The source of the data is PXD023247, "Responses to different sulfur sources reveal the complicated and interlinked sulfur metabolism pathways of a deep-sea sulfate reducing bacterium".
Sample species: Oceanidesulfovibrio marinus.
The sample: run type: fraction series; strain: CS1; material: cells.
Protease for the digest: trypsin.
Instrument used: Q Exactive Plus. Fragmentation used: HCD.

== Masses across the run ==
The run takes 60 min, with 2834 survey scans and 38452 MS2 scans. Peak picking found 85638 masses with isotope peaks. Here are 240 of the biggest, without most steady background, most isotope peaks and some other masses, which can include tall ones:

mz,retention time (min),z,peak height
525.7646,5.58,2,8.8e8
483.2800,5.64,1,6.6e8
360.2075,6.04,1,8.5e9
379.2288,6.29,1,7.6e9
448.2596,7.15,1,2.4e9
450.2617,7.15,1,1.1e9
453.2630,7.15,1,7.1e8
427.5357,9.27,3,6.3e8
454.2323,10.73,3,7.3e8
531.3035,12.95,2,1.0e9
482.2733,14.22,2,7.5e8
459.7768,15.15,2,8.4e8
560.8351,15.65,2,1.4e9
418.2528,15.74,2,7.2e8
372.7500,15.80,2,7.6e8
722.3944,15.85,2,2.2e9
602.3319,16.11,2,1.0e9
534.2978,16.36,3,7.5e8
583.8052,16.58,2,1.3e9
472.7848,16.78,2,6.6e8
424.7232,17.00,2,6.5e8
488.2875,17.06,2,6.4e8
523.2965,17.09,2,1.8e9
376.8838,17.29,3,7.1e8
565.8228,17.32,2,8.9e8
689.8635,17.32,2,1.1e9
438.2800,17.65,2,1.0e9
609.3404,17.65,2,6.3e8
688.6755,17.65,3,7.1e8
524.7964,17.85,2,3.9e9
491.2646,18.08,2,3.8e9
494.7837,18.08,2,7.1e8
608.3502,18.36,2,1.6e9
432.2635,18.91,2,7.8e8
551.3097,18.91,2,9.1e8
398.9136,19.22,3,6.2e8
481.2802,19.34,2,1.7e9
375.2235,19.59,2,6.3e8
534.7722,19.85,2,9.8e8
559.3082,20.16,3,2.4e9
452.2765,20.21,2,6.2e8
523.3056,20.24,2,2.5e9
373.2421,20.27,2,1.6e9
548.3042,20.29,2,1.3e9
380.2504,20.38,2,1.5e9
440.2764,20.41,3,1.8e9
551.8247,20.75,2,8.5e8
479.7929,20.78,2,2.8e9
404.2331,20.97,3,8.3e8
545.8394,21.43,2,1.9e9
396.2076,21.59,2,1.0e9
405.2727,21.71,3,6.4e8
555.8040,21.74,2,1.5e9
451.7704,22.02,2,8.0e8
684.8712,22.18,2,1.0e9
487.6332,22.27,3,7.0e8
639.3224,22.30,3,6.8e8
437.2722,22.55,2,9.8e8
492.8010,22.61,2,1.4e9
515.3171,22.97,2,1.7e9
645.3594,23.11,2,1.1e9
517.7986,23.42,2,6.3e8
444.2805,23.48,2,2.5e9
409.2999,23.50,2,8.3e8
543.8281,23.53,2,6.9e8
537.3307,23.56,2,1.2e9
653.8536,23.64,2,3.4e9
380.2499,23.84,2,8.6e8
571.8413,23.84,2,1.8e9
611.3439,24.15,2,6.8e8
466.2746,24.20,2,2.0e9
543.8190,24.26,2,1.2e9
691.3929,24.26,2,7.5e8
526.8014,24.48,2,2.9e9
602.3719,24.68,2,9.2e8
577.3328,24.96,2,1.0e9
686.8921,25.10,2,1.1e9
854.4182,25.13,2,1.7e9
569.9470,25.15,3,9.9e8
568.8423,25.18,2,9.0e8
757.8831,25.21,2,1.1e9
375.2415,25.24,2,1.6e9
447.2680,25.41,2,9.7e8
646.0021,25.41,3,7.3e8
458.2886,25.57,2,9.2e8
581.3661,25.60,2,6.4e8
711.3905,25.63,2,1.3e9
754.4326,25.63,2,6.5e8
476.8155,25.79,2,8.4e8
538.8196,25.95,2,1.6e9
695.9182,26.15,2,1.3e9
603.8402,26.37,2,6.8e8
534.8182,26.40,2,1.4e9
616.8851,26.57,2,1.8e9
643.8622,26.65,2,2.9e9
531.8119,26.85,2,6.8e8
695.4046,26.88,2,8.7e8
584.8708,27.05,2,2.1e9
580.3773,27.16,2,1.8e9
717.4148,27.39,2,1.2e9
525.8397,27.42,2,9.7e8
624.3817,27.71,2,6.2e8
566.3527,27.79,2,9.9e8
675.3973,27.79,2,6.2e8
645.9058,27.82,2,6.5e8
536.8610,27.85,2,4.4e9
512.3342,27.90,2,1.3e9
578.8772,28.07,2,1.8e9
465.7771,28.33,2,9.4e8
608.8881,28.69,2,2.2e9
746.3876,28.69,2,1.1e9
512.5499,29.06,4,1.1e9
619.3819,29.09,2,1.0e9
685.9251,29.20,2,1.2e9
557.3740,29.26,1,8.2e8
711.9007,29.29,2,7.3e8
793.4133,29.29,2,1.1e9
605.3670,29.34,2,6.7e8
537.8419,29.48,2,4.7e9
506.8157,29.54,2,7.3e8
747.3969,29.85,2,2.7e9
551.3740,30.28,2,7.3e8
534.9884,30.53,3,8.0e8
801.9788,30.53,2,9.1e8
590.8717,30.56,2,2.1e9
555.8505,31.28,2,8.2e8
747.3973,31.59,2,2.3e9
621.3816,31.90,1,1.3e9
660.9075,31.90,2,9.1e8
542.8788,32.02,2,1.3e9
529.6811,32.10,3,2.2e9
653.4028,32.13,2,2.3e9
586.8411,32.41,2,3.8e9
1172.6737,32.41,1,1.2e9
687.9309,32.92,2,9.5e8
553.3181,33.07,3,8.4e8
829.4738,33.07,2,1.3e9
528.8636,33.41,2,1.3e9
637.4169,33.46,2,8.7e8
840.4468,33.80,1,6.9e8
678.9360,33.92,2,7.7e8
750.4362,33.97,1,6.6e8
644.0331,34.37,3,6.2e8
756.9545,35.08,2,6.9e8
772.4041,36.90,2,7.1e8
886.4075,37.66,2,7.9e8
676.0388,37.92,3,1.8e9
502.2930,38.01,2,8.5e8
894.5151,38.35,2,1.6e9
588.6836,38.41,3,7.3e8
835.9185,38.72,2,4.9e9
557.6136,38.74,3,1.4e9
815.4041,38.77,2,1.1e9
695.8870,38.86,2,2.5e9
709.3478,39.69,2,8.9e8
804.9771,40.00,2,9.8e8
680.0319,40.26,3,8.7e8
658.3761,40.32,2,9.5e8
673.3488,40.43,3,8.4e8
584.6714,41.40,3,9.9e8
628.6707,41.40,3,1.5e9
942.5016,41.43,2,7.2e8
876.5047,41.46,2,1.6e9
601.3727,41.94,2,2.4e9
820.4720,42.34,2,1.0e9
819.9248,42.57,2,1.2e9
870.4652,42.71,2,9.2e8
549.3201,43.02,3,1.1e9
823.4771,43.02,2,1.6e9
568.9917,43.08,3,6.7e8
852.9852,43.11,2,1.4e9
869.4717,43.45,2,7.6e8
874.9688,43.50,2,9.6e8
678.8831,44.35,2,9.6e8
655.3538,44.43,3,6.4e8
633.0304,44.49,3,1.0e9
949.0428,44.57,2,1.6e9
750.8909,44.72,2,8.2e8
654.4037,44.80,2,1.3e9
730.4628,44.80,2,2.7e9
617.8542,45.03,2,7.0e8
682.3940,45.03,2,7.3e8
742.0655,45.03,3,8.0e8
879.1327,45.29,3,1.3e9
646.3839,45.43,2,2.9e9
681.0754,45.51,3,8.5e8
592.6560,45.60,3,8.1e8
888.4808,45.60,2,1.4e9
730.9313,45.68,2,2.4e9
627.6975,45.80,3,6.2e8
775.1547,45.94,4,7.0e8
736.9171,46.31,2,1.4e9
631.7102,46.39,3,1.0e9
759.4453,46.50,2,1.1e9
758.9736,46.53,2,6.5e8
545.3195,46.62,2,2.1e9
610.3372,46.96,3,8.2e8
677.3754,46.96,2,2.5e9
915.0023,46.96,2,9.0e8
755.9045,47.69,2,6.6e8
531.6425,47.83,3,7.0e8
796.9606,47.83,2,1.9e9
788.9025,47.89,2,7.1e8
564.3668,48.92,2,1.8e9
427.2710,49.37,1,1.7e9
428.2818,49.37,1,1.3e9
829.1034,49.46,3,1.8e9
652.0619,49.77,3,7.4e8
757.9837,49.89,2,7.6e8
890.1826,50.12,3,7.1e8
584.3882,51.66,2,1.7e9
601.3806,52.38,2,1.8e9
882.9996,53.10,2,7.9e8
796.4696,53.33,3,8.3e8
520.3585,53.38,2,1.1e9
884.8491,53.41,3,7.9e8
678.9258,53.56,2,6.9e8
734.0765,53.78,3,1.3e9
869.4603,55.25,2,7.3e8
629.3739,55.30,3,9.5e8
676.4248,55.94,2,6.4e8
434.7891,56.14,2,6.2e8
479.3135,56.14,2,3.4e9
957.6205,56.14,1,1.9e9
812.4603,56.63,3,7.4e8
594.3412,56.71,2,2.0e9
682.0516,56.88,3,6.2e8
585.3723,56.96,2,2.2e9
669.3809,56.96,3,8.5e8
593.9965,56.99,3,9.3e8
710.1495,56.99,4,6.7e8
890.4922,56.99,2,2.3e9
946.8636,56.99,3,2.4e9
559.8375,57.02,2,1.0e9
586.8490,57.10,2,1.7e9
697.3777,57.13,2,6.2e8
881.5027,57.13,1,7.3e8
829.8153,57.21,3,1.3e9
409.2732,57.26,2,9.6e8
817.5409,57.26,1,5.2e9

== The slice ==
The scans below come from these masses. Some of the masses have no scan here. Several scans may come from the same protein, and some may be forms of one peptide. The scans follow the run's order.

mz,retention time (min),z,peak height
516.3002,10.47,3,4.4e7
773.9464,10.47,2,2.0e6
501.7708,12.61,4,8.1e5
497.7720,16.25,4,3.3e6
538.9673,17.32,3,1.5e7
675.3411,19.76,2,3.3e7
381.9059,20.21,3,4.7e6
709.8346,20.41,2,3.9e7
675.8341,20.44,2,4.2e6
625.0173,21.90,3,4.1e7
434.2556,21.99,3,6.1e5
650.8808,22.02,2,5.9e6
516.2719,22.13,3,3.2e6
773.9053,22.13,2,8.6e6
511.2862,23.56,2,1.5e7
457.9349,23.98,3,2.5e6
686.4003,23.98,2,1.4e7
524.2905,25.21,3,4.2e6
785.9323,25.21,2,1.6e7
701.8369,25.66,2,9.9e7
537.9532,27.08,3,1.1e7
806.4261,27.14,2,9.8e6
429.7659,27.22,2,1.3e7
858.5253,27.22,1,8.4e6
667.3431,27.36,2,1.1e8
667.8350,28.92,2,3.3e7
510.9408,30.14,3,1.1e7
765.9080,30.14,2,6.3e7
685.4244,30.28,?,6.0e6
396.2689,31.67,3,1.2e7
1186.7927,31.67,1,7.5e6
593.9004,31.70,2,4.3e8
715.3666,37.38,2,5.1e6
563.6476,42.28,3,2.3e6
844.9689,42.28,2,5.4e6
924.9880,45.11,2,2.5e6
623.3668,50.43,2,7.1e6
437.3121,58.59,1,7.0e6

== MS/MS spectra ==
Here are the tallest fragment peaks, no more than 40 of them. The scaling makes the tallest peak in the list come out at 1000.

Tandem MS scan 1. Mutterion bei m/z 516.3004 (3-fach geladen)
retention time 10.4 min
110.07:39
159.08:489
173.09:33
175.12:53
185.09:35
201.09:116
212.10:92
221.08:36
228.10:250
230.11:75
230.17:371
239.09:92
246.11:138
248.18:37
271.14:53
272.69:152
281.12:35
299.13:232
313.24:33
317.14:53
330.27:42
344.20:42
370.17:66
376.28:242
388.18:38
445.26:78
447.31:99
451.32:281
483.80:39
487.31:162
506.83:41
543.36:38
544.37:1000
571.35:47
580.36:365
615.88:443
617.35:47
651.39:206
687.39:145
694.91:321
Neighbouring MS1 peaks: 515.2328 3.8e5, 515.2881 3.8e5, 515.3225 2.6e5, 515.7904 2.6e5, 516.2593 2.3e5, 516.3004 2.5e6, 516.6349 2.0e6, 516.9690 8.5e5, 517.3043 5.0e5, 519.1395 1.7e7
Possible peptides: {"SASAAEEK(+229.16)PAK(+229.16)": "99%"}
Protein: Uncharacterized protein (E8L03_08700, A0ABX6NEH1)
Peak labels: b2 = 159.08 | int(AE-CO) = 173.09 | int(AE) = 201.09 | int(ASA-H2O) = 212.10 | b3-H2O = 228.10 | int(ASA) = 230.11 | cleaved tag = 230.17 | b3 = 246.11 | y3 2+ = 272.69 | b4-H2O = 299.13 | b4 = 317.14 | b5-H2O = 370.17 | y1 = 376.28 | b5 = 388.18 | y2 = 447.31 | y4 2+ = 451.32 | int(EK(+229.16)) = 487.31 | y5-H2O 2+ = 506.83 | y3 = 544.37 | y6-H2O 2+ = 571.35 | y6 2+ = 580.36 | y7 2+ = 615.88 | y8 2+ = 651.39 | int(AEEK(+229.16)) = 687.39 | y9 2+ = 694.91

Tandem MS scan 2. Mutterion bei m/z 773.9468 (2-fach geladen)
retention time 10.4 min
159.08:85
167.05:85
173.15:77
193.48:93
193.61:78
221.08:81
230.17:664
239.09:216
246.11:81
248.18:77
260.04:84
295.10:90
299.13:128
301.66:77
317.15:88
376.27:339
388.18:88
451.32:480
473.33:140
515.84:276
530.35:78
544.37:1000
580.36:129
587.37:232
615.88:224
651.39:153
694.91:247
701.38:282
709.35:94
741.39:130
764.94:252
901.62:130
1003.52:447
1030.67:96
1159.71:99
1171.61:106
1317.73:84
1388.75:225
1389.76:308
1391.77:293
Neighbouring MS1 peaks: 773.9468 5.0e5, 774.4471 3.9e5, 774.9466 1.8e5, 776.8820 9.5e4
The same neutral mass as scan 1, at another charge and at about the same time. Recurring here: that scan's b4, b5, y1, y3, y6 2+, y7 2+, y8 2+ and y9 2+.
Possible peptides: {"SASAAEEK(+229.16)PAK(+229.16)": "99%"}
Protein: Uncharacterized protein (E8L03_08700, A0ABX6NEH1)
Peak labels: b2 = 159.08 | cleaved tag = 230.17 | b3 = 246.11 | b4-H2O = 299.13 | b4 = 317.15 | y1 = 376.27 | b5 = 388.18 | y5 2+ = 515.84 | y3 = 544.37 | y6 2+ = 580.36 | y7 2+ = 615.88 | y8 2+ = 651.39 | y9 2+ = 694.91 | precursor-H2O 2+ = 764.94 | y4 = 901.62 | b8 = 1003.52 | y5 = 1030.67 | y6 = 1159.71 | b10 = 1171.61

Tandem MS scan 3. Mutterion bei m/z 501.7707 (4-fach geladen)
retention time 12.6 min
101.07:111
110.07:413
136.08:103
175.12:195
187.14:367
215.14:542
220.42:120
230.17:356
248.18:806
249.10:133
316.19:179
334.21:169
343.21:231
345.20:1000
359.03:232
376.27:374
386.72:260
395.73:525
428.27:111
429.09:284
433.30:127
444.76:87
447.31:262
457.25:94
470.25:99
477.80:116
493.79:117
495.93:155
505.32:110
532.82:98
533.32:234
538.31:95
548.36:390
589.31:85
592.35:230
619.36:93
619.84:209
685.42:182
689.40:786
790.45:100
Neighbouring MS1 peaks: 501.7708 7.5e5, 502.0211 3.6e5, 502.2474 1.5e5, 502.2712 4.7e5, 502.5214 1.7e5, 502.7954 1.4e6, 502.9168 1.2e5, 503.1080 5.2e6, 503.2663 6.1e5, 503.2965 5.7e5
Possible peptides: {"(+229.16)-DGSM(+15.99)TGQQVAVHTAK(+229.16)": "90%"}
Protein: Uncharacterized protein (E8L03_08700, A0ABX6NEH1)
Peak labels: Q immonium = 101.07 | H immonium = 110.07 | cleaved tag = 230.17 | y4-H2O 2+ = 334.21 | y4 2+ = 343.21 | y1 = 376.27 | y6 2+ = 428.27 | y2 = 447.31 | y7 2+ = 477.80 | y8-H2O 2+ = 532.82 | y8-NH3 2+ = 533.32 | y3 = 548.36 | y4 = 685.42

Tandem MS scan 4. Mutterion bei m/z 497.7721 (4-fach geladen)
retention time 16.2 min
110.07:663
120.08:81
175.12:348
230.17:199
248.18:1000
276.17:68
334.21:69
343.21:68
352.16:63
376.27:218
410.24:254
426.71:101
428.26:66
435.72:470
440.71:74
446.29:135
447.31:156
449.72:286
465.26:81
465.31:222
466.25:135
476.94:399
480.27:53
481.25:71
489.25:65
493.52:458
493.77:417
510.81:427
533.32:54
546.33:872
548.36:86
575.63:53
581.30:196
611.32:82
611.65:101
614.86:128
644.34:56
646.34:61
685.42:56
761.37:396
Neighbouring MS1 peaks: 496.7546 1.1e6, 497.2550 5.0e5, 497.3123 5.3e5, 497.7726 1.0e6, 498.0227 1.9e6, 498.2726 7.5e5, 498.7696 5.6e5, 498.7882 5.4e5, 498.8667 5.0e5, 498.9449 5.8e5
Relative to scan 3, this peptide measures about 15.99 Da lighter. The peaks in common include that scan's y1, y2, y3, y4, y4 2+ and y6 2+.
Possible peptides: {"(+229.16)-DGSMTGQQVAVHTAK(+229.16)": "90%"}
Protein: Uncharacterized protein (E8L03_08700, A0ABX6NEH1)
Peak labels: H immonium = 110.07 | cleaved tag = 230.17 | y4-H2O 2+ = 334.21 | y4 2+ = 343.21 | y1 = 376.27 | y6 2+ = 428.26 | y2 = 447.31 | b3 = 489.25 | precursor-NH3 4+ = 493.52 | precursor-NH3 4+ iso1 = 493.77 | y8-NH3 2+ = 533.32 | y3 = 548.36 | y4 = 685.42

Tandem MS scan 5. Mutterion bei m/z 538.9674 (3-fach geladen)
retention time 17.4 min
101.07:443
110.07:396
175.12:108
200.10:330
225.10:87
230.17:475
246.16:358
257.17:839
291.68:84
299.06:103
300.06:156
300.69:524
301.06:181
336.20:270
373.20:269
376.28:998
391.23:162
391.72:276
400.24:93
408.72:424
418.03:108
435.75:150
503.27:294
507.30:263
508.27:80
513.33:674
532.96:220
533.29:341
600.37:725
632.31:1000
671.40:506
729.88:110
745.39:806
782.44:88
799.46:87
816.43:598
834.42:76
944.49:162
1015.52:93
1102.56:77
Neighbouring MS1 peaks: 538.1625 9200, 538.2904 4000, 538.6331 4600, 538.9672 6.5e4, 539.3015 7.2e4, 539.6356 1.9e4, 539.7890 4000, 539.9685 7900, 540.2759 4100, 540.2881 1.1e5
Possible peptides: {"(+229.16)-ASDELAQASHK(+229.16)": "99%"}
Protein: Chaperone protein DnaK (dnaK, A0A6P1ZEN0)
Peak labels: Q immonium = 101.07 | H immonium = 110.07 | int(AQ) = 200.10 | int(SH) = 225.10 | cleaved tag = 230.17 | y2 2+ = 257.17 | y3-H2O 2+ = 291.68 | y3 2+ = 300.69 | y4 2+ = 336.20 | y1 = 376.28 | y5-H2O 2+ = 391.23 | y5-NH3 2+ = 391.72 | y5 2+ = 400.24 | y6 2+ = 435.75 | b3 = 503.27 | y2 = 513.33 | precursor-H2O 3+ = 532.96 | precursor-NH3 3+ = 533.29 | y3 = 600.37 | b4 = 632.31 | y4 = 671.40 | b5 = 745.39 | y5-NH3 = 782.44 | y5 = 799.46 | b6 = 816.43 | b7 = 944.49 | b8 = 1015.52 | b9 = 1102.56

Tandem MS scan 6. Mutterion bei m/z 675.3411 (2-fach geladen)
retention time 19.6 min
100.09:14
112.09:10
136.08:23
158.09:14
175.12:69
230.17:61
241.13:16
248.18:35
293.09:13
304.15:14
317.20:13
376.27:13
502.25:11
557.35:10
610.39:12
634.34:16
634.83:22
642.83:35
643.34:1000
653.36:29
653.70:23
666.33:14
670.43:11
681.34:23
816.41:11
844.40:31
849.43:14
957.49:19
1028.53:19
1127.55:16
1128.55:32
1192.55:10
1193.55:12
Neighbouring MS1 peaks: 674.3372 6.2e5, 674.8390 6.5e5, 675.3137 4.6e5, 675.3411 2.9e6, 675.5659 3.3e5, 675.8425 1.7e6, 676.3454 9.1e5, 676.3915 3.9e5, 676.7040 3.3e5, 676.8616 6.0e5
Possible peptides: {"(+229.16)-SSNYYLAM(+15.99)R": "90%"}
Protein: Uncharacterized protein (E8L03_08700, A0ABX6NEH1)
Peak labels: R-NH3 immonium = 112.09 | Y immonium = 136.08 | y1-NH3 = 158.09 | y1 = 175.12 | cleaved tag = 230.17 | b1 = 317.20 | precursor-CH4SO 2+ = 643.34 | precursor-H2O 2+ = 666.33 | b4 = 681.34 | a5 = 816.41 | b5 = 844.40 | b6 = 957.49 | b7 = 1028.53

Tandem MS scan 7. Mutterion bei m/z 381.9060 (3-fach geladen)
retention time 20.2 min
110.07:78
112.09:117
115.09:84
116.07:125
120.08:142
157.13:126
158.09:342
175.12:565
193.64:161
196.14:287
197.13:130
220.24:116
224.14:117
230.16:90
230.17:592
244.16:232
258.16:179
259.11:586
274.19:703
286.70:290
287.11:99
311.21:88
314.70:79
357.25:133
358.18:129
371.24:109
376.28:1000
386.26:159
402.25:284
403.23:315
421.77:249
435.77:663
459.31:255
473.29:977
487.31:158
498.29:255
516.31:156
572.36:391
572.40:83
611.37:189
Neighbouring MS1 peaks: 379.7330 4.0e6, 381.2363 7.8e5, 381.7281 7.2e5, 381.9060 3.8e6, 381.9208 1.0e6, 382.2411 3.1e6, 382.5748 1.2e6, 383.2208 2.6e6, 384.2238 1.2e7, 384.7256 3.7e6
Possible peptides: {"(+229.16)-RELIEVR": "99%"}
Protein: Chaperone protein DnaK (dnaK, A0A6P1ZEN0)
Peak labels: R-NH3 immonium = 112.09 | y1-NH3 = 158.09 | y1 = 175.12 | b1 2+ = 193.64 | cleaved tag = 230.17 | b2 2+ = 258.16 | y2 = 274.19 | b3 2+ = 314.70 | b4 2+ = 371.24 | y3 = 403.23 | b5 2+ = 435.77 | b2-NH3 = 498.29 | y4 = 516.31 | precursor 2+ = 572.36 | b3-NH3 = 611.37

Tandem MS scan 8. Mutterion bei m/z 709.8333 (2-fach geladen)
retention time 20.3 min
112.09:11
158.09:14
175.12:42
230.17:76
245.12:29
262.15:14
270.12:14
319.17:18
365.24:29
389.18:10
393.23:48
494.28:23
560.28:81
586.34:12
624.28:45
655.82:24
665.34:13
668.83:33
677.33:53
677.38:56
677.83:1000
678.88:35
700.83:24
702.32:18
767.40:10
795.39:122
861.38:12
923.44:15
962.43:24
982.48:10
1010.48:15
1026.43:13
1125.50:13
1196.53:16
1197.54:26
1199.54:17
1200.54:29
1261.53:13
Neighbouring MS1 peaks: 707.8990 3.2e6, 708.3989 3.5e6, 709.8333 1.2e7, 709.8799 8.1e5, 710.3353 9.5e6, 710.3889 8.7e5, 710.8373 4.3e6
Possible peptides: {"(+229.16)-YTWDQSM(+15.99)SR": "99%"}
Protein: Uncharacterized protein (E8L03_08700, A0ABX6NEH1)
Peak labels: R-NH3 immonium = 112.09 | y1-NH3 = 158.09 | y1 = 175.12 | cleaved tag = 230.17 | y2-NH3 = 245.12 | y2 = 262.15 | a1 = 365.24 | b1 = 393.23 | b2 = 494.28 | y5-CH4SO = 560.28 | y5 = 624.28 | precursor-CH4SO 2+ = 677.83 | precursor-H2O 2+ = 700.83 | b4 = 795.39 | y7-CH4SO = 861.38 | b5 = 923.44 | y8-CH4SO = 962.43 | a6 = 982.48 | b6 = 1010.48 | y8 = 1026.43

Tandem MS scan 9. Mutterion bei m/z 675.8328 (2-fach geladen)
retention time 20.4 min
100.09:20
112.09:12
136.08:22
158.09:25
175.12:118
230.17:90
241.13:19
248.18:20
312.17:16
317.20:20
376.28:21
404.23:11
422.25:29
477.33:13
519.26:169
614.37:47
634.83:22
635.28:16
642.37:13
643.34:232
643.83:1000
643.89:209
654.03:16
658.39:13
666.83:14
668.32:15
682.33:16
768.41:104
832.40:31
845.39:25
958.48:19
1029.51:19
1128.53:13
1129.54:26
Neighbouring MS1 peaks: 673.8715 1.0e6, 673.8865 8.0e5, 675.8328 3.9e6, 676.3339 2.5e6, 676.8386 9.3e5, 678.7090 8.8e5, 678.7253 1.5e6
Against scan 6, this peptide measures about 0.98 Da heavier. Recurring here: scan 6's b1 and y1. Shifted by that mass: that scan's b4 to 682.33, b5 to 845.39, b6 to 958.48, b7 to 1029.51.
Possible peptides: {"(+229.16)-SSN(+0.98)YYLAM(+15.99)R": "99%"}
Protein: Uncharacterized protein (E8L03_08700, A0ABX6NEH1)
Peak labels: R-NH3 immonium = 112.09 | Y immonium = 136.08 | y1-NH3 = 158.09 | y1 = 175.12 | cleaved tag = 230.17 | b1 = 317.20 | b2 = 404.23 | b3 = 519.26 | precursor-CH4SO 2+ = 643.83 | precursor-H2O 2+ = 666.83 | b4 = 682.33 | y6-CH4SO = 768.41 | y6 = 832.40 | b5 = 845.39 | b6 = 958.48 | b7 = 1029.51

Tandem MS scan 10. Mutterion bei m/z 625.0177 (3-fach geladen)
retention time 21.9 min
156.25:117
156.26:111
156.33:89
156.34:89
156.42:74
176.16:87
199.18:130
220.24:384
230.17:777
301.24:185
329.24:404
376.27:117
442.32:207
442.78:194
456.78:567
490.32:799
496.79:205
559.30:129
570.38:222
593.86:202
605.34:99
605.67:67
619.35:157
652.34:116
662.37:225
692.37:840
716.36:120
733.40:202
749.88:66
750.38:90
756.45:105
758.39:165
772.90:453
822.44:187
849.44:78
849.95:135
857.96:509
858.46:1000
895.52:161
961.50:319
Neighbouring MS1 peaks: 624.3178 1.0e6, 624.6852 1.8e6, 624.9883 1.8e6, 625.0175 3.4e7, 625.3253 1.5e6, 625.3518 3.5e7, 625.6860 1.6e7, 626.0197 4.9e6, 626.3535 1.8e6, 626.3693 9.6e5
Possible peptides: {"(+229.16)-VLQGERPMAGDNK(+229.16)": "99%"}
Protein: Chaperone protein DnaK (dnaK, A0A6P1ZEN0)
Peak labels: cleaved tag = 230.17 | a1 = 301.24 | b1 = 329.24 | y1 = 376.27 | b2 = 442.32 | b6 2+ = 456.78 | y2 = 490.32 | b7-NH3 2+ = 496.79 | y8 2+ = 559.30 | b3 = 570.38 | y3 = 605.34 | y10 2+ = 652.34 | y4 = 662.37 | b11 2+ = 692.37 | y11 2+ = 716.36 | y5 = 733.40 | b5 = 756.45 | y12 2+ = 772.90 | b6-NH3 = 895.52 | y7 = 961.50

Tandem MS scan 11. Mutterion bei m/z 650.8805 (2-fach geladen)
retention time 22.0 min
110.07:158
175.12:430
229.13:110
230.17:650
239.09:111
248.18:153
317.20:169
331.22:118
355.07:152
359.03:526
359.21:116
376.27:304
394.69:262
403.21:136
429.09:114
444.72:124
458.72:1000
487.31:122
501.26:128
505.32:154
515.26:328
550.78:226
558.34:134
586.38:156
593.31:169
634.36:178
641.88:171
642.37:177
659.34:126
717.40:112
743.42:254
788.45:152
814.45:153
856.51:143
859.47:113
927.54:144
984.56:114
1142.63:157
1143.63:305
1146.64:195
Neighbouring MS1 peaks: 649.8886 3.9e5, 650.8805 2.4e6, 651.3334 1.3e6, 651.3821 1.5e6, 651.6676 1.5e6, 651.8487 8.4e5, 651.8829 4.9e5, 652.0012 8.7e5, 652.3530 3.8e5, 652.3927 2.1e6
Possible peptides: {"(+229.16)-SGLAQGIAQAR": "99%"}
Protein: Uncharacterized protein (E8L03_08700, A0ABX6NEH1)
Peak labels: y1 = 175.12 | y2-NH3 = 229.13 | cleaved tag = 230.17 | b1 = 317.20 | b3 = 487.31 | b4 = 558.34 | precursor-H2O 2+ = 641.88 | precursor-H2O 2+ iso1 = 642.37 | b6 = 743.42 | y8 = 814.45 | b7 = 856.51 | b8 = 927.54 | y10 = 984.56

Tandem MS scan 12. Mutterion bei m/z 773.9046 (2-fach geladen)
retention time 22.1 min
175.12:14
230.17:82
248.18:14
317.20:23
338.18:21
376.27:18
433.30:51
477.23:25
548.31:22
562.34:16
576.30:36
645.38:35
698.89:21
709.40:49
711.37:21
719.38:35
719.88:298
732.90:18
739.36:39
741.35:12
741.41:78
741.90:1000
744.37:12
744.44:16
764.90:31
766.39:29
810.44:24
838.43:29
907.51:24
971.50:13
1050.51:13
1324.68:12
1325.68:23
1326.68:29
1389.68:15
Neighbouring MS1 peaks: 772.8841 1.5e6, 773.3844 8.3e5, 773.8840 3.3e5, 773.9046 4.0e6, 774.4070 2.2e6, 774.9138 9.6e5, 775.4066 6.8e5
Possible peptides: {"(+229.16)-SC(+57.02)VYVM(+15.99)EGK(+229.16)": "90%"}
Protein: Chaperone protein DnaK (dnaK, A0A6P1ZEN0)
Peak labels: cleaved tag = 230.17 | b1 = 317.20 | y1 = 376.27 | y2 = 433.30 | b2 = 477.23 | a3 = 548.31 | y3 = 562.34 | b3 = 576.30 | y4-CH4SO = 645.38 | a4 = 711.37 | b4 = 739.36 | precursor-CH4SO 2+ = 741.90 | y5-CH4SO = 744.44 | precursor-H2O 2+ = 764.90 | a5 = 810.44 | b5 = 838.43 | y6-CH4SO = 907.51 | y6 = 971.50 | b7-CH4SO = 1050.51

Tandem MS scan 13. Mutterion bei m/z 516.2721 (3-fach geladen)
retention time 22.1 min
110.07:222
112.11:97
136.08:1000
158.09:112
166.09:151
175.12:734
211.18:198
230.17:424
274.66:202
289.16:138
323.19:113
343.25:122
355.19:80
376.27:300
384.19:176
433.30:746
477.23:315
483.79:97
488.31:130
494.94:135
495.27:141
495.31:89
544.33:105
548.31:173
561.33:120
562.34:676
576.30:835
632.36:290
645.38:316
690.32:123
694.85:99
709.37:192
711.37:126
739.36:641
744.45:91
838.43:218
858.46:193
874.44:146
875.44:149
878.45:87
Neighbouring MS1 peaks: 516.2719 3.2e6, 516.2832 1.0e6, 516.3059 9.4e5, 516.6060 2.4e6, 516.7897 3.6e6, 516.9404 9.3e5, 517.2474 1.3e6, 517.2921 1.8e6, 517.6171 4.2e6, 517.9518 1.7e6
Same neutral mass as scan 12, in a different charge state and at about the same time. Shared peaks include that scan's b2, b3, b4, b5, y1, y2 and y3.
Possible peptides: {"(+229.16)-SC(+57.02)VYVM(+15.99)EGK(+229.16)": "99%"}
Protein: Chaperone protein DnaK (dnaK, A0A6P1ZEN0)
Peak labels: Y immonium = 136.08 | cleaved tag = 230.17 | y4-CH4SO 2+ = 323.19 | y4 2+ = 355.19 | y1 = 376.27 | y2 = 433.30 | b2 = 477.23 | precursor-CH4SO 3+ = 494.94 | precursor-CH4SO 3+ iso1 = 495.27 | y3-H2O = 544.33 | a3 = 548.31 | y3 = 562.34 | b3 = 576.30 | y4-CH4SO = 645.38 | y4 = 709.37 | a4 = 711.37 | b4 = 739.36 | y5-CH4SO = 744.45 | b5 = 838.43

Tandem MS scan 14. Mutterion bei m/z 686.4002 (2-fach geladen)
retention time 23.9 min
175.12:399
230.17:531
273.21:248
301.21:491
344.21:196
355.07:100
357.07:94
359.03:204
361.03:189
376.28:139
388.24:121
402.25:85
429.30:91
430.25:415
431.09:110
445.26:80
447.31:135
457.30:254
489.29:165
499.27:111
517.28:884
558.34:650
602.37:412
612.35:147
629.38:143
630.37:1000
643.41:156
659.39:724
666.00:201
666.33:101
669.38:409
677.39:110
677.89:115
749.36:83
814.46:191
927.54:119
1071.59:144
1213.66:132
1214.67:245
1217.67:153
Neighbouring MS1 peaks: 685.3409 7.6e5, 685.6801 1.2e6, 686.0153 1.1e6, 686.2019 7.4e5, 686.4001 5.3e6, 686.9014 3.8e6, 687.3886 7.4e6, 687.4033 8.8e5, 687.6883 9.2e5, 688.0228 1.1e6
Relative to scan 11, the neutral mass is about 71.04 Da heavier. Recurring here: scan 11's y1. Moved by the same mass: scan 11's b1 to 388.24 (b2 here), b3 to 558.34 (b4 here), b4 to 629.38 (b5 here), b6 to 814.46 (b7 here), b7 to 927.54 (b8 here).
Possible peptides: {"(+229.16)-ASGLAQGIAQAR": "99%"}
Protein: Uncharacterized protein (E8L03_08700, A0ABX6NEH1)
Peak labels: y1 = 175.12 | cleaved tag = 230.17 | a1 = 273.21 | b1 = 301.21 | b2 = 388.24 | b3 = 445.26 | b4 = 558.34 | b5 = 629.38 | precursor-H2O 2+ = 677.39 | precursor-H2O 2+ iso1 = 677.89 | b7 = 814.46 | b8 = 927.54 | y11 = 1071.59

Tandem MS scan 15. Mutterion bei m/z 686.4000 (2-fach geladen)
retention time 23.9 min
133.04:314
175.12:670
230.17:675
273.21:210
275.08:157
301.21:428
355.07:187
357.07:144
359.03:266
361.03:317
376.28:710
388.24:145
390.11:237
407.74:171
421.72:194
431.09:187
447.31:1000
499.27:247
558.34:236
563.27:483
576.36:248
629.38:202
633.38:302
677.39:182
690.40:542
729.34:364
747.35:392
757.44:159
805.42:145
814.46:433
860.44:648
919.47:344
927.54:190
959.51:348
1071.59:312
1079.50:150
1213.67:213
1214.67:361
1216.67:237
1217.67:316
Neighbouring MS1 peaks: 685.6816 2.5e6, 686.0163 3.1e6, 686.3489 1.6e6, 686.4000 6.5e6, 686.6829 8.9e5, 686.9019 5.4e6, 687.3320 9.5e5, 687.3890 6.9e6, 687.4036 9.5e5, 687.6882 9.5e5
Same precursor as scan 14 and at about the same time. The peaks in common include that scan's b1, b2, b4, b5, b7, b8, y1 and y11.
Possible peptides: {"(+229.16)-ASGLAQGIAQAR": "99%"}
Protein: Uncharacterized protein (E8L03_08700, A0ABX6NEH1)
Peak labels: y1 = 175.12 | cleaved tag = 230.17 | a1 = 273.21 | b1 = 301.21 | b2 = 388.24 | b4 = 558.34 | b5 = 629.38 | precursor-H2O 2+ = 677.39 | b6 = 757.44 | b7 = 814.46 | b8 = 927.54 | y11 = 1071.59

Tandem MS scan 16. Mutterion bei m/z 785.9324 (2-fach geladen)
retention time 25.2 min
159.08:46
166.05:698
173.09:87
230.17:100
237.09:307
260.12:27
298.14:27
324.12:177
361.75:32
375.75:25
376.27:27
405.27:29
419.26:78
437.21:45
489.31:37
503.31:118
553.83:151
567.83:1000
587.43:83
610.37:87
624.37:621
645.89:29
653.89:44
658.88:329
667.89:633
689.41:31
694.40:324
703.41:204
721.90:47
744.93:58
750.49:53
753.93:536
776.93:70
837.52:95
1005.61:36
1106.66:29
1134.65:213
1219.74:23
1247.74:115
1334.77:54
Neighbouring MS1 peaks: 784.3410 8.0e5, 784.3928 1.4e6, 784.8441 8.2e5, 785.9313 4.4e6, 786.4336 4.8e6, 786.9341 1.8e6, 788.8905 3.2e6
Possible peptides: {"(+229.16)-K(+229.16)YSPAEISAM(+15.99)": "99%"}
Protein: Chaperone protein DnaK (dnaK, A0A6P1ZEN0)
Peak labels: int(SA) = 159.08 | y1 = 166.05 | y2-CH4SO = 173.09 | cleaved tag = 230.17 | y2 = 237.09 | y3-CH4SO = 260.12 | int(PAE) = 298.14 | y3 = 324.12 | y4 = 437.21 | b5 2+ = 503.31 | b6 2+ = 567.83 | b1 = 587.43 | b7 2+ = 624.37 | b8-H2O 2+ = 658.88 | b8 2+ = 667.89 | b9-H2O 2+ = 694.40 | b9 2+ = 703.41 | b2 = 750.49 | precursor-CH4SO 2+ = 753.93 | precursor-H2O 2+ = 776.93 | b3 = 837.52 | b5 = 1005.61 | a6 = 1106.66 | b6 = 1134.65 | a7 = 1219.74 | b7 = 1247.74 | b8 = 1334.77

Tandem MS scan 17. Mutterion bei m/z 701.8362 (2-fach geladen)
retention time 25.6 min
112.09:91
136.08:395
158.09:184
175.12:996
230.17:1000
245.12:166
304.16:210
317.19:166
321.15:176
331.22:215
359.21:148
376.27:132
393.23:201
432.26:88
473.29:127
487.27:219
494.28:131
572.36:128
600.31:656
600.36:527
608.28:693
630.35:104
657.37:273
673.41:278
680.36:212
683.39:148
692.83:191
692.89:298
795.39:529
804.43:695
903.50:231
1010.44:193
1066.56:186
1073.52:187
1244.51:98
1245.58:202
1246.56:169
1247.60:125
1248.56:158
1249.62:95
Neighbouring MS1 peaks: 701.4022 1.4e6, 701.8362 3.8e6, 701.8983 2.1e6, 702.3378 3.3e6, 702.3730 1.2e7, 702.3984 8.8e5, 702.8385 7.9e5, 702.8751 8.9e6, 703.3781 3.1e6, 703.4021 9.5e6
Against scan 8, this peptide measures about 15.99 Da lighter. Shared peaks include that scan's b1, b2, b4 and y1. Moved by the same mass: scan 8's y5 to 608.28, y8 to 1010.44.
Possible peptides: {"(+229.16)-YTWDQSMSR": "99%"}
Protein: Uncharacterized protein (E8L03_08700, A0ABX6NEH1)
Peak labels: R-NH3 immonium = 112.09 | Y immonium = 136.08 | y1-NH3 = 158.09 | y1 = 175.12 | cleaved tag = 230.17 | y2-NH3 = 245.12 | b1 = 393.23 | b2 = 494.28 | y5 = 608.28 | b3 = 680.36 | precursor-H2O 2+ = 692.83 | b4 = 795.39 | y8 = 1010.44

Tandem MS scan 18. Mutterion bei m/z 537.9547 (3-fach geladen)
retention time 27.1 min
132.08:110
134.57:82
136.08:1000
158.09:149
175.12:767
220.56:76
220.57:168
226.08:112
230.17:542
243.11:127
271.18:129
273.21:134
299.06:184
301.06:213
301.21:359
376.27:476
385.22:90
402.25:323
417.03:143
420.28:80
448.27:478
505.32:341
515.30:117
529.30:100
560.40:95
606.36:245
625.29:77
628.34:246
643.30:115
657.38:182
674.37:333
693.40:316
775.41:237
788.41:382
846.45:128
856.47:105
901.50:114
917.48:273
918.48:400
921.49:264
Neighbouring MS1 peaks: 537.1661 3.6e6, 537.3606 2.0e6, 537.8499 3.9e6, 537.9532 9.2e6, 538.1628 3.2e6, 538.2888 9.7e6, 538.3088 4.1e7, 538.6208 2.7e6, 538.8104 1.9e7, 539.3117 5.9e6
Possible peptides: {"NQADTLIYSTEK(+229.16)": "99%"}
Protein: Chaperone protein DnaK (dnaK, A0A6P1ZEN0)
Peak labels: Y immonium = 136.08 | b2-NH3 = 226.08 | cleaved tag = 230.17 | b2 = 243.11 | y1 = 376.27 | y2 = 505.32 | y3 = 606.36 | b6-H2O = 625.29 | b6 = 643.30 | y4 = 693.40 | y5 = 856.47

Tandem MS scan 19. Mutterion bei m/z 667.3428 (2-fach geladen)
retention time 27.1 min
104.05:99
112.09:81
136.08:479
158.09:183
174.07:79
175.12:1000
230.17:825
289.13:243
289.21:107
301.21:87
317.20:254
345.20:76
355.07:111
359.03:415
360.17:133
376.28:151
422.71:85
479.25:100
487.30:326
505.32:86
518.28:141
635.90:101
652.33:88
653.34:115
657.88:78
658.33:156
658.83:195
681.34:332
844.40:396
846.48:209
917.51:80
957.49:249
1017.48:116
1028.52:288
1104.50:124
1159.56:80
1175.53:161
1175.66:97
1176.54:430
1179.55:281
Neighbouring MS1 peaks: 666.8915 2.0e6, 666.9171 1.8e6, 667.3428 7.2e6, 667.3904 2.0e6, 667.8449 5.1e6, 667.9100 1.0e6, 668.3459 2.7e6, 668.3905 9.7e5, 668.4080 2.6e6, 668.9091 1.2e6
Compared with scan 6, this peptide measures about 16.00 Da lighter. Shared peaks include scan 6's b1, b4, b5, b6, b7 and y1.
Possible peptides: {"(+229.16)-SSNYYLAMR": "99%"}
Protein: Uncharacterized protein (E8L03_08700, A0ABX6NEH1)
Peak labels: M immonium = 104.05 | R-NH3 immonium = 112.09 | Y immonium = 136.08 | y1-NH3 = 158.09 | y1 = 175.12 | cleaved tag = 230.17 | y2-NH3 = 289.13 | a1 = 289.21 | b1 = 317.20 | y3-NH3 = 360.17 | b3 = 518.28 | y5 = 653.34 | precursor-H2O 2+ = 658.33 | precursor-NH3 2+ = 658.83 | b4 = 681.34 | b5 = 844.40 | b6 = 957.49 | y8 = 1017.48 | b7 = 1028.52 | b8 = 1159.56

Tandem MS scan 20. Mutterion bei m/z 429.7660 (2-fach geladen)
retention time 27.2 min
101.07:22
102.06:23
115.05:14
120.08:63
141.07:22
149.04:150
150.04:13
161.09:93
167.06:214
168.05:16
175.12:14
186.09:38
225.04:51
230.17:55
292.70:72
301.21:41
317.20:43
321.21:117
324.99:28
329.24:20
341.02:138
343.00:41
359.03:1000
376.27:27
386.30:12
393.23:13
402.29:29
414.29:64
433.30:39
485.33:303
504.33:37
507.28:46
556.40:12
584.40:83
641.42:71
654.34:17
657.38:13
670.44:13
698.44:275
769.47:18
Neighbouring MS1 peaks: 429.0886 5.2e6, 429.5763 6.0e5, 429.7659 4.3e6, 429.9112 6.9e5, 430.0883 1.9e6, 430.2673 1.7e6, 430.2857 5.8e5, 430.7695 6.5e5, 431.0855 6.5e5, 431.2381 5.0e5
Possible peptides: {"(+229.16)-ALAVGGAA": "99%"}
Protein: Uncharacterized protein (E8L03_08700, A0ABX6NEH1)
Peak labels: y2 = 161.09 | int(GGA) = 186.09 | cleaved tag = 230.17 | b1 = 301.21 | a2 = 386.30 | b2 = 414.29 | b3 = 485.33 | a4 = 556.40 | b4 = 584.40 | b5 = 641.42 | a6 = 670.44 | b6 = 698.44 | b7 = 769.47

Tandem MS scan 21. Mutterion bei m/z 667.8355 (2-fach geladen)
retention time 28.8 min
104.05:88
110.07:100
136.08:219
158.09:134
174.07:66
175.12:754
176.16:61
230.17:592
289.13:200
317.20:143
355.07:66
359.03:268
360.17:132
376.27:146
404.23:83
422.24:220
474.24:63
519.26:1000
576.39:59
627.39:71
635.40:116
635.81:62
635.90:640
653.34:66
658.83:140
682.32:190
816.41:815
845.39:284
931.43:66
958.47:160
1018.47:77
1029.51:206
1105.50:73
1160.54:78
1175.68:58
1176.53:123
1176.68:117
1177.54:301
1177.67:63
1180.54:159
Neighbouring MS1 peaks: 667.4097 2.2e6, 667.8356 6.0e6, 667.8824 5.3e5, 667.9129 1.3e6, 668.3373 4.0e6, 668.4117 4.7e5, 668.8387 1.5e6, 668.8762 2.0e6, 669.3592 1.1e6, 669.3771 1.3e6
Against scan 19, this peptide measures about 0.99 Da heavier. Shared peaks include scan 19's b1, y1 and y5. Moved by the same mass: that scan's b3 to 519.26, b4 to 682.32, b5 to 845.39, b6 to 958.47, b7 to 1029.51.
Possible peptides: {"(+229.16)-SSN(+0.98)YYLAMR": "99%"}
Protein: Uncharacterized protein (E8L03_08700, A0ABX6NEH1)
Peak labels: M immonium = 104.05 | Y immonium = 136.08 | y1-NH3 = 158.09 | y1 = 175.12 | cleaved tag = 230.17 | y2-NH3 = 289.13 | b1 = 317.20 | y3-NH3 = 360.17 | b2 = 404.23 | b3 = 519.26 | y5 = 653.34 | precursor-H2O 2+ = 658.83 | b4 = 682.32 | y6 = 816.41 | b5 = 845.39 | y7 = 931.43 | b6 = 958.47 | y8 = 1018.47 | b7 = 1029.51

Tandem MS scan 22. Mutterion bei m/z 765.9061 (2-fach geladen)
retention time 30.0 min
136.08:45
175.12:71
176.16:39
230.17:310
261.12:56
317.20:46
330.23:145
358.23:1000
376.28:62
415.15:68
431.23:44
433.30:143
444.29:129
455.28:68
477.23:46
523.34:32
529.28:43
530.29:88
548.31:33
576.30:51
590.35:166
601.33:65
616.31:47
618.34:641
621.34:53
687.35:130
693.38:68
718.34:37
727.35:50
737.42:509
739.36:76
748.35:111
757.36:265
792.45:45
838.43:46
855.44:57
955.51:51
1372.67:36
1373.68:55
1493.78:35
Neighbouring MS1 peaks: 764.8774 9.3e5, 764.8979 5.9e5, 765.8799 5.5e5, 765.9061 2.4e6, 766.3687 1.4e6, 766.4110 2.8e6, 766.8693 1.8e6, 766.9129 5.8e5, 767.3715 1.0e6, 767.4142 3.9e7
Against scan 13, this peptide measures about 16.00 Da lighter. The peaks in common include scan 13's b2, b3, b4, b5, y1 and y2. Shifted by that mass: that scan's y4 to 693.38.
Possible peptides: {"(+229.16)-SC(+57.02)VYVMEGK(+229.16)": "90%"}
Protein: Chaperone protein DnaK (dnaK, A0A6P1ZEN0)
Peak labels: Y immonium = 136.08 | cleaved tag = 230.17 | b1 = 317.20 | y1 = 376.28 | y2 = 433.30 | b2 = 477.23 | a3 = 548.31 | b3 = 576.30 | y4 = 693.38 | b4 = 739.36 | y5 = 792.45 | b5 = 838.43 | y6 = 955.51

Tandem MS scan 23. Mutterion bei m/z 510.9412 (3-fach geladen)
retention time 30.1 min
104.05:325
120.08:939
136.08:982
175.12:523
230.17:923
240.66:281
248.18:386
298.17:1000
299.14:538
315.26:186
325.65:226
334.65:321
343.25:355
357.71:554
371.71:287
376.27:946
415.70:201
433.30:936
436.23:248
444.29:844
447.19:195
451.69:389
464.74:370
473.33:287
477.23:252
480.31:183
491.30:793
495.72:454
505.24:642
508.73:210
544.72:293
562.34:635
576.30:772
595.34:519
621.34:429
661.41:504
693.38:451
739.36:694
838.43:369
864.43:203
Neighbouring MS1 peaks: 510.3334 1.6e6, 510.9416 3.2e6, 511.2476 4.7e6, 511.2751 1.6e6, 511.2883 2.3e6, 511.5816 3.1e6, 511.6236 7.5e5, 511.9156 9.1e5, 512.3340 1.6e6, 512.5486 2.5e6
The same neutral mass as scan 22, at another charge and at about the same time. The peaks in common include scan 22's b2, b3, b4, b5, y1, y2 and y4.
Possible peptides: {"(+229.16)-SC(+57.02)VYVMEGK(+229.16)": "99%"}
Protein: Chaperone protein DnaK (dnaK, A0A6P1ZEN0)
Peak labels: M immonium = 104.05 | Y immonium = 136.08 | cleaved tag = 230.17 | y1 = 376.27 | y2 = 433.30 | b2 = 477.23 | y3 = 562.34 | b3 = 576.30 | y4 = 693.38 | b4 = 739.36 | b5 = 838.43

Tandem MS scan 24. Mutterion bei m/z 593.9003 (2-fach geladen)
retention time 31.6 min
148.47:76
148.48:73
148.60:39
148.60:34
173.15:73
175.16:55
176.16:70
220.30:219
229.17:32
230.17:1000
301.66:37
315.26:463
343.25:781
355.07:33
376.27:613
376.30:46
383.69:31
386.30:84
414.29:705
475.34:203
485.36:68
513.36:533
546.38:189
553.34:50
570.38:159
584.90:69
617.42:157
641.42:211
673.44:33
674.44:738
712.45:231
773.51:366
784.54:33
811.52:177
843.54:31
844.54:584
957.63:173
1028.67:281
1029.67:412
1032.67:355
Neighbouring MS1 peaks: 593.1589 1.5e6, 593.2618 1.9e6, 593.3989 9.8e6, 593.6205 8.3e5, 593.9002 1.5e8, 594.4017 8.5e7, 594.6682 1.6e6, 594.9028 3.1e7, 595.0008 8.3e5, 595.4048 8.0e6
Possible peptides: {"(+229.16)-IAVGAAVK(+229.16)": "99%"}
Protein: Uncharacterized protein (E8L03_08700, A0ABX6NEH1)
Peak labels: cleaved tag = 230.17 | a1 = 315.26 | b1 = 343.25 | y1 = 376.27 | a2 = 386.30 | b2 = 414.29 | y2 = 475.34 | a3 = 485.36 | b3 = 513.36 | y3 = 546.38 | b4 = 570.38 | precursor-H2O 2+ = 584.90 | y4 = 617.42 | b5 = 641.42 | y5 = 674.44 | b6 = 712.45 | y6 = 773.51 | b7 = 811.52 | y7 = 844.54

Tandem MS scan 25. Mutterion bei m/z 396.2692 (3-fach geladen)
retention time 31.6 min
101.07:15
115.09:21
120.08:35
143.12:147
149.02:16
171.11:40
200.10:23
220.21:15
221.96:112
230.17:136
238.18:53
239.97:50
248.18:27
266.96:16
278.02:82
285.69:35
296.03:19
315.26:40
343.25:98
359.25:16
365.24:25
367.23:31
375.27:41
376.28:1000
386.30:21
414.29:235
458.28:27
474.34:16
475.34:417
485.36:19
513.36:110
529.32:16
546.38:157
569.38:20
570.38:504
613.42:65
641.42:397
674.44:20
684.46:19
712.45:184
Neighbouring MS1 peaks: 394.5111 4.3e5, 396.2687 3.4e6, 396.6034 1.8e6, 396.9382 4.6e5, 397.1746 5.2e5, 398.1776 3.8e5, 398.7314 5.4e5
The same neutral mass as scan 24, at another charge and at about the same time. The peaks in common include that scan's b3, b4, b5, b6, y1, y2, y3 and y5.
Possible peptides: {"(+229.16)-IAVGAAVK(+229.16)": "99%"}
Protein: Uncharacterized protein (E8L03_08700, A0ABX6NEH1)
Peak labels: int(AV-CO) = 143.12 | int(AV) = 171.11 | int(GAA) = 200.10 | cleaved tag = 230.17 | y2 2+ = 238.18 | a1 = 315.26 | b1 = 343.25 | y1-NH3 = 359.25 | y1 = 376.28 | a2 = 386.30 | b2 = 414.29 | y2 = 475.34 | a3 = 485.36 | b3 = 513.36 | y3 = 546.38 | b4 = 570.38 | a5 = 613.42 | b5 = 641.42 | y5 = 674.44 | a6 = 684.46 | b6 = 712.45

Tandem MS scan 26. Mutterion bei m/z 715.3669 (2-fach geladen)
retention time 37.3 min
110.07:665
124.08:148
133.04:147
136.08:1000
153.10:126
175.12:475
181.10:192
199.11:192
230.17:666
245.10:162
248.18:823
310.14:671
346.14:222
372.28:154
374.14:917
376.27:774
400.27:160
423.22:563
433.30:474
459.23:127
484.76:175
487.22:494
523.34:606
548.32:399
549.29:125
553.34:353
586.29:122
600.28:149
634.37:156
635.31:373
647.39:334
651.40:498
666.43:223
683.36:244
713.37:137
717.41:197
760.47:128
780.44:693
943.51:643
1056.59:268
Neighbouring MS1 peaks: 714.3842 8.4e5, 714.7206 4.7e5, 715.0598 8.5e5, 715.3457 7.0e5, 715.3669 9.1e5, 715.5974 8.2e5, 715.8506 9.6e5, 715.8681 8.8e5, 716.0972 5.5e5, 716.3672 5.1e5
Possible peptides: unknown

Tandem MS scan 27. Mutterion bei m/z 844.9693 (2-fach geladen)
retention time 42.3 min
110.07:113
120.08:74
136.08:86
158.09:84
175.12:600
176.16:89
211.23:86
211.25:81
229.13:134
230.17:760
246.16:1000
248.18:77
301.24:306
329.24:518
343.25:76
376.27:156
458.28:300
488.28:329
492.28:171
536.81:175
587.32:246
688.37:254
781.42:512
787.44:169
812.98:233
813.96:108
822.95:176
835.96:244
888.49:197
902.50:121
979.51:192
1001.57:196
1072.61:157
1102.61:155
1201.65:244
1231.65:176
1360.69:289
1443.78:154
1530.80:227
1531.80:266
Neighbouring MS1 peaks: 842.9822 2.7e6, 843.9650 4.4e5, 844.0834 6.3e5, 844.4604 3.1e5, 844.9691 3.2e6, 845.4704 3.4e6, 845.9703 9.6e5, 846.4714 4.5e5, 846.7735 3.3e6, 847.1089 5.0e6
Possible peptides: {"(+229.16)-VEETVTLAELEAR": "99%"}
Protein: ATP-binding cassette domain-containing protein (E8L03_19865, A0ABX6NN28)
Peak labels: y1-NH3 = 158.09 | y1 = 175.12 | y2-NH3 = 229.13 | cleaved tag = 230.17 | y2 = 246.16 | a1 = 301.24 | b1 = 329.24 | b2 = 458.28 | y4 = 488.28 | b3 = 587.32 | b4 = 688.37 | b5 = 787.44 | precursor-H2O 2+ = 835.96 | b6 = 888.49 | y8 = 902.50 | b7 = 1001.57 | b8 = 1072.61 | y10 = 1102.61 | b9 = 1201.65 | y11 = 1231.65 | y12 = 1360.69 | b11 = 1443.78

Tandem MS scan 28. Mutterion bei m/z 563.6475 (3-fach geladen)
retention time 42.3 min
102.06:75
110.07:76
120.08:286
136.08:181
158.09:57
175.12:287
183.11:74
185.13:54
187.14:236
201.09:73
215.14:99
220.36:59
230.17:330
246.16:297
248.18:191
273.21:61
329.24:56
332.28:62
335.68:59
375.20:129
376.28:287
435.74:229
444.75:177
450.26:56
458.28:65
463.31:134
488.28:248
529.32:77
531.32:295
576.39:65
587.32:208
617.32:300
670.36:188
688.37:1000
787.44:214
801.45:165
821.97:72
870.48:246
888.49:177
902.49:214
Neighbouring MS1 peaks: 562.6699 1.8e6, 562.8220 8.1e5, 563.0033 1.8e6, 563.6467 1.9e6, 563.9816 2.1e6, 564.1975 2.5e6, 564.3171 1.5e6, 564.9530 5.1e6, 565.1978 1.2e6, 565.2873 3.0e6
The same neutral mass as scan 27, at another charge and at about the same time. Recurring here: that scan's b3, b4, b5, b6, y1, y2, y4 and y8.
Possible peptides: {"(+229.16)-VEETVTLAELEAR": "99%"}
Protein: ATP-binding cassette domain-containing protein (E8L03_19865, A0ABX6NN28)
Peak labels: E immonium = 102.06 | y1-NH3 = 158.09 | y1 = 175.12 | int(LA) = 185.13 | int(TL-CO) = 187.14 | int(AE) = 201.09 | int(TL) = 215.14 | cleaved tag = 230.17 | y2 = 246.16 | b1 = 329.24 | y6-H2O 2+ = 335.68 | y3 = 375.20 | b2 = 458.28 | y4 = 488.28 | b3 = 587.32 | y5 = 617.32 | b4-H2O = 670.36 | b4 = 688.37 | b5 = 787.44 | y7 = 801.45 | b6-H2O = 870.48 | b6 = 888.49 | y8 = 902.49

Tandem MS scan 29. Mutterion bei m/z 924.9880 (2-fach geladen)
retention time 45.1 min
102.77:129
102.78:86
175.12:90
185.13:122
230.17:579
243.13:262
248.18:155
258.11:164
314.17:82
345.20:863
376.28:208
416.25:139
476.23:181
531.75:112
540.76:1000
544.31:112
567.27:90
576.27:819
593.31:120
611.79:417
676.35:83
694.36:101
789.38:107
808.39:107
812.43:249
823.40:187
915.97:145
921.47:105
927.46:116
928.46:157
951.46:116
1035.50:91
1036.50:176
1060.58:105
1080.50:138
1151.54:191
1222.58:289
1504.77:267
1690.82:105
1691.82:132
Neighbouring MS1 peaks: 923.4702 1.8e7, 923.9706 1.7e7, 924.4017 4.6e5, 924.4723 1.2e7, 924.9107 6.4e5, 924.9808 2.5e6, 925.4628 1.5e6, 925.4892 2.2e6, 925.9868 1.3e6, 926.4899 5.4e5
Possible peptides: {"(+229.16)-N(+0.98)SEIDEVVLVGGMTR": "25%"}
Protein: Chaperone protein DnaK (dnaK, A0A6P1ZEN0), if the peptide is right
Peak labels: y1 = 175.12 | cleaved tag = 230.17 | b1 = 345.20 | b5 = 789.38 | precursor-H2O 2+ = 915.97 | y10 = 1060.58 | y14 = 1504.77

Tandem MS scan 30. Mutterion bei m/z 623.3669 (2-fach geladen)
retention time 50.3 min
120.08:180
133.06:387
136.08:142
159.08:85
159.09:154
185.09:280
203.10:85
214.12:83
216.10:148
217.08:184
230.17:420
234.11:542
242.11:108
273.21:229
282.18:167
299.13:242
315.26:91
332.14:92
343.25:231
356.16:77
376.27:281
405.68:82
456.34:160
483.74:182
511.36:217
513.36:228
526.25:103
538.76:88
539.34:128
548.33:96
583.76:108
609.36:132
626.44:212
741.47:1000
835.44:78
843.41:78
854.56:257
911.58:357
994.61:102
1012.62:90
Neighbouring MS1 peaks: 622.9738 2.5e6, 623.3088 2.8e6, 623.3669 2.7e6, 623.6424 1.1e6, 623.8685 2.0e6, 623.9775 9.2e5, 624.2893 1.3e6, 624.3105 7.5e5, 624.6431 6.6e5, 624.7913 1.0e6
Possible peptides: {"(+229.16)-IIGIDLGTTN": "99%"}
Protein: Chaperone protein DnaK (dnaK, A0A6P1ZEN0)
Peak labels: y1 = 133.06 | int(GT) = 159.08 | int(TT-H2O) = 185.09 | int(TT) = 203.10 | y2-H2O = 216.10 | y2-NH3 = 217.08 | cleaved tag = 230.17 | y2 = 234.11 | a1 = 315.26 | b1 = 343.25 | b2 = 456.34 | b3 = 513.36 | b4 = 626.44 | b5 = 741.47 | b6 = 854.56 | b7 = 911.58 | b8-H2O = 994.61 | b8 = 1012.62

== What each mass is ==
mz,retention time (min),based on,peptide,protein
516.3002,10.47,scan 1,SASAAEEK(+229.16)PAK(+229.16),Uncharacterized protein (A0ABX6NEH1)
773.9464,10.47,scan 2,SASAAEEK(+229.16)PAK(+229.16),Uncharacterized protein (A0ABX6NEH1)
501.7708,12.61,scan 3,(+229.16)-DGSM(+15.99)TGQQVAVHTAK(+229.16),Uncharacterized protein (A0ABX6NEH1)
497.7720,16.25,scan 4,(+229.16)-DGSMTGQQVAVHTAK(+229.16),Uncharacterized protein (A0ABX6NEH1)
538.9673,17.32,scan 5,(+229.16)-ASDELAQASHK(+229.16),dnaK
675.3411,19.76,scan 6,(+229.16)-SSNYYLAM(+15.99)R,Uncharacterized protein (A0ABX6NEH1)
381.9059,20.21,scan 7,(+229.16)-RELIEVR,dnaK
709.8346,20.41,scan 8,(+229.16)-YTWDQSM(+15.99)SR,Uncharacterized protein (A0ABX6NEH1)
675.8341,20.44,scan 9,(+229.16)-SSN(+0.98)YYLAM(+15.99)R,Uncharacterized protein (A0ABX6NEH1)
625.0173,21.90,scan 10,(+229.16)-VLQGERPMAGDNK(+229.16),dnaK
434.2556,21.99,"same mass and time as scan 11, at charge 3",(+229.16)-SGLAQGIAQAR,Uncharacterized protein (A0ABX6NEH1)
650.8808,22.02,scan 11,(+229.16)-SGLAQGIAQAR,Uncharacterized protein (A0ABX6NEH1)
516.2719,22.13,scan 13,(+229.16)-SC(+57.02)VYVM(+15.99)EGK(+229.16),dnaK
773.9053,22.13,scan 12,(+229.16)-SC(+57.02)VYVM(+15.99)EGK(+229.16),dnaK
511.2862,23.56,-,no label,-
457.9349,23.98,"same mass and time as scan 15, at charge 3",(+229.16)-ASGLAQGIAQAR,Uncharacterized protein (A0ABX6NEH1)
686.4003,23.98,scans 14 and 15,(+229.16)-ASGLAQGIAQAR,Uncharacterized protein (A0ABX6NEH1)
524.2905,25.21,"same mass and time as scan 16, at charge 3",(+229.16)-K(+229.16)YSPAEISAM(+15.99),dnaK
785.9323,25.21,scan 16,(+229.16)-K(+229.16)YSPAEISAM(+15.99),dnaK
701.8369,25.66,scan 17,(+229.16)-YTWDQSMSR,Uncharacterized protein (A0ABX6NEH1)
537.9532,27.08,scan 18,NQADTLIYSTEK(+229.16),dnaK
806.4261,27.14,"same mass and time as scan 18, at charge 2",NQADTLIYSTEK(+229.16),dnaK
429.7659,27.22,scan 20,(+229.16)-ALAVGGAA,Uncharacterized protein (A0ABX6NEH1)
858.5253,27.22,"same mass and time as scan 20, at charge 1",(+229.16)-ALAVGGAA,Uncharacterized protein (A0ABX6NEH1)
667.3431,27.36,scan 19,(+229.16)-SSNYYLAMR,Uncharacterized protein (A0ABX6NEH1)
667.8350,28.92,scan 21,(+229.16)-SSN(+0.98)YYLAMR,Uncharacterized protein (A0ABX6NEH1)
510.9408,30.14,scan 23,(+229.16)-SC(+57.02)VYVMEGK(+229.16),dnaK
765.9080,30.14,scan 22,(+229.16)-SC(+57.02)VYVMEGK(+229.16),dnaK
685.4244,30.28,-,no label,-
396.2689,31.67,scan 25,(+229.16)-IAVGAAVK(+229.16),Uncharacterized protein (A0ABX6NEH1)
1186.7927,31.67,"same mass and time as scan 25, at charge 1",(+229.16)-IAVGAAVK(+229.16),Uncharacterized protein (A0ABX6NEH1)
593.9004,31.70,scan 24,(+229.16)-IAVGAAVK(+229.16),Uncharacterized protein (A0ABX6NEH1)
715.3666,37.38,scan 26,no label,-
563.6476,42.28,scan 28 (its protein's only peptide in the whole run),(+229.16)-VEETVTLAELEAR,ATP-binding cassette domain-containing protein (A0ABX6NN28) (rests on one peptide)
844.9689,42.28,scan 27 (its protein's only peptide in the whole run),(+229.16)-VEETVTLAELEAR,ATP-binding cassette domain-containing protein (A0ABX6NN28) (rests on one peptide)
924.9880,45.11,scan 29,(+229.16)-N(+0.98)SEIDEVVLVGGMTR (only a guess),"dnaK, if the peptide is right"
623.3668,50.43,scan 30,(+229.16)-IIGIDLGTTN,dnaK
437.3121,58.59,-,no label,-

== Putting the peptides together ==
- Scans 1, 2, 3, 4, 6, 8, 9, 11, 14, 15, 17, 19, 20, 21, 24 and 25: 8 peptides of Uncharacterized protein (E8L03_08700, A0ABX6NEH1). These scans cover residues 2-10, 26-33, 39-65, 96-112 and 118-128 of its 140 residues.
- Scans 5, 7, 10, 12, 13, 16, 18, 22, 23 and 30: 7 peptides of Chaperone protein DnaK (dnaK, A0A6P1ZEN0). These scans cover residues 4-22, 108-117, 434-446, 524-542 and 581-591 of its 638 residues. Scan 29 may belong here too.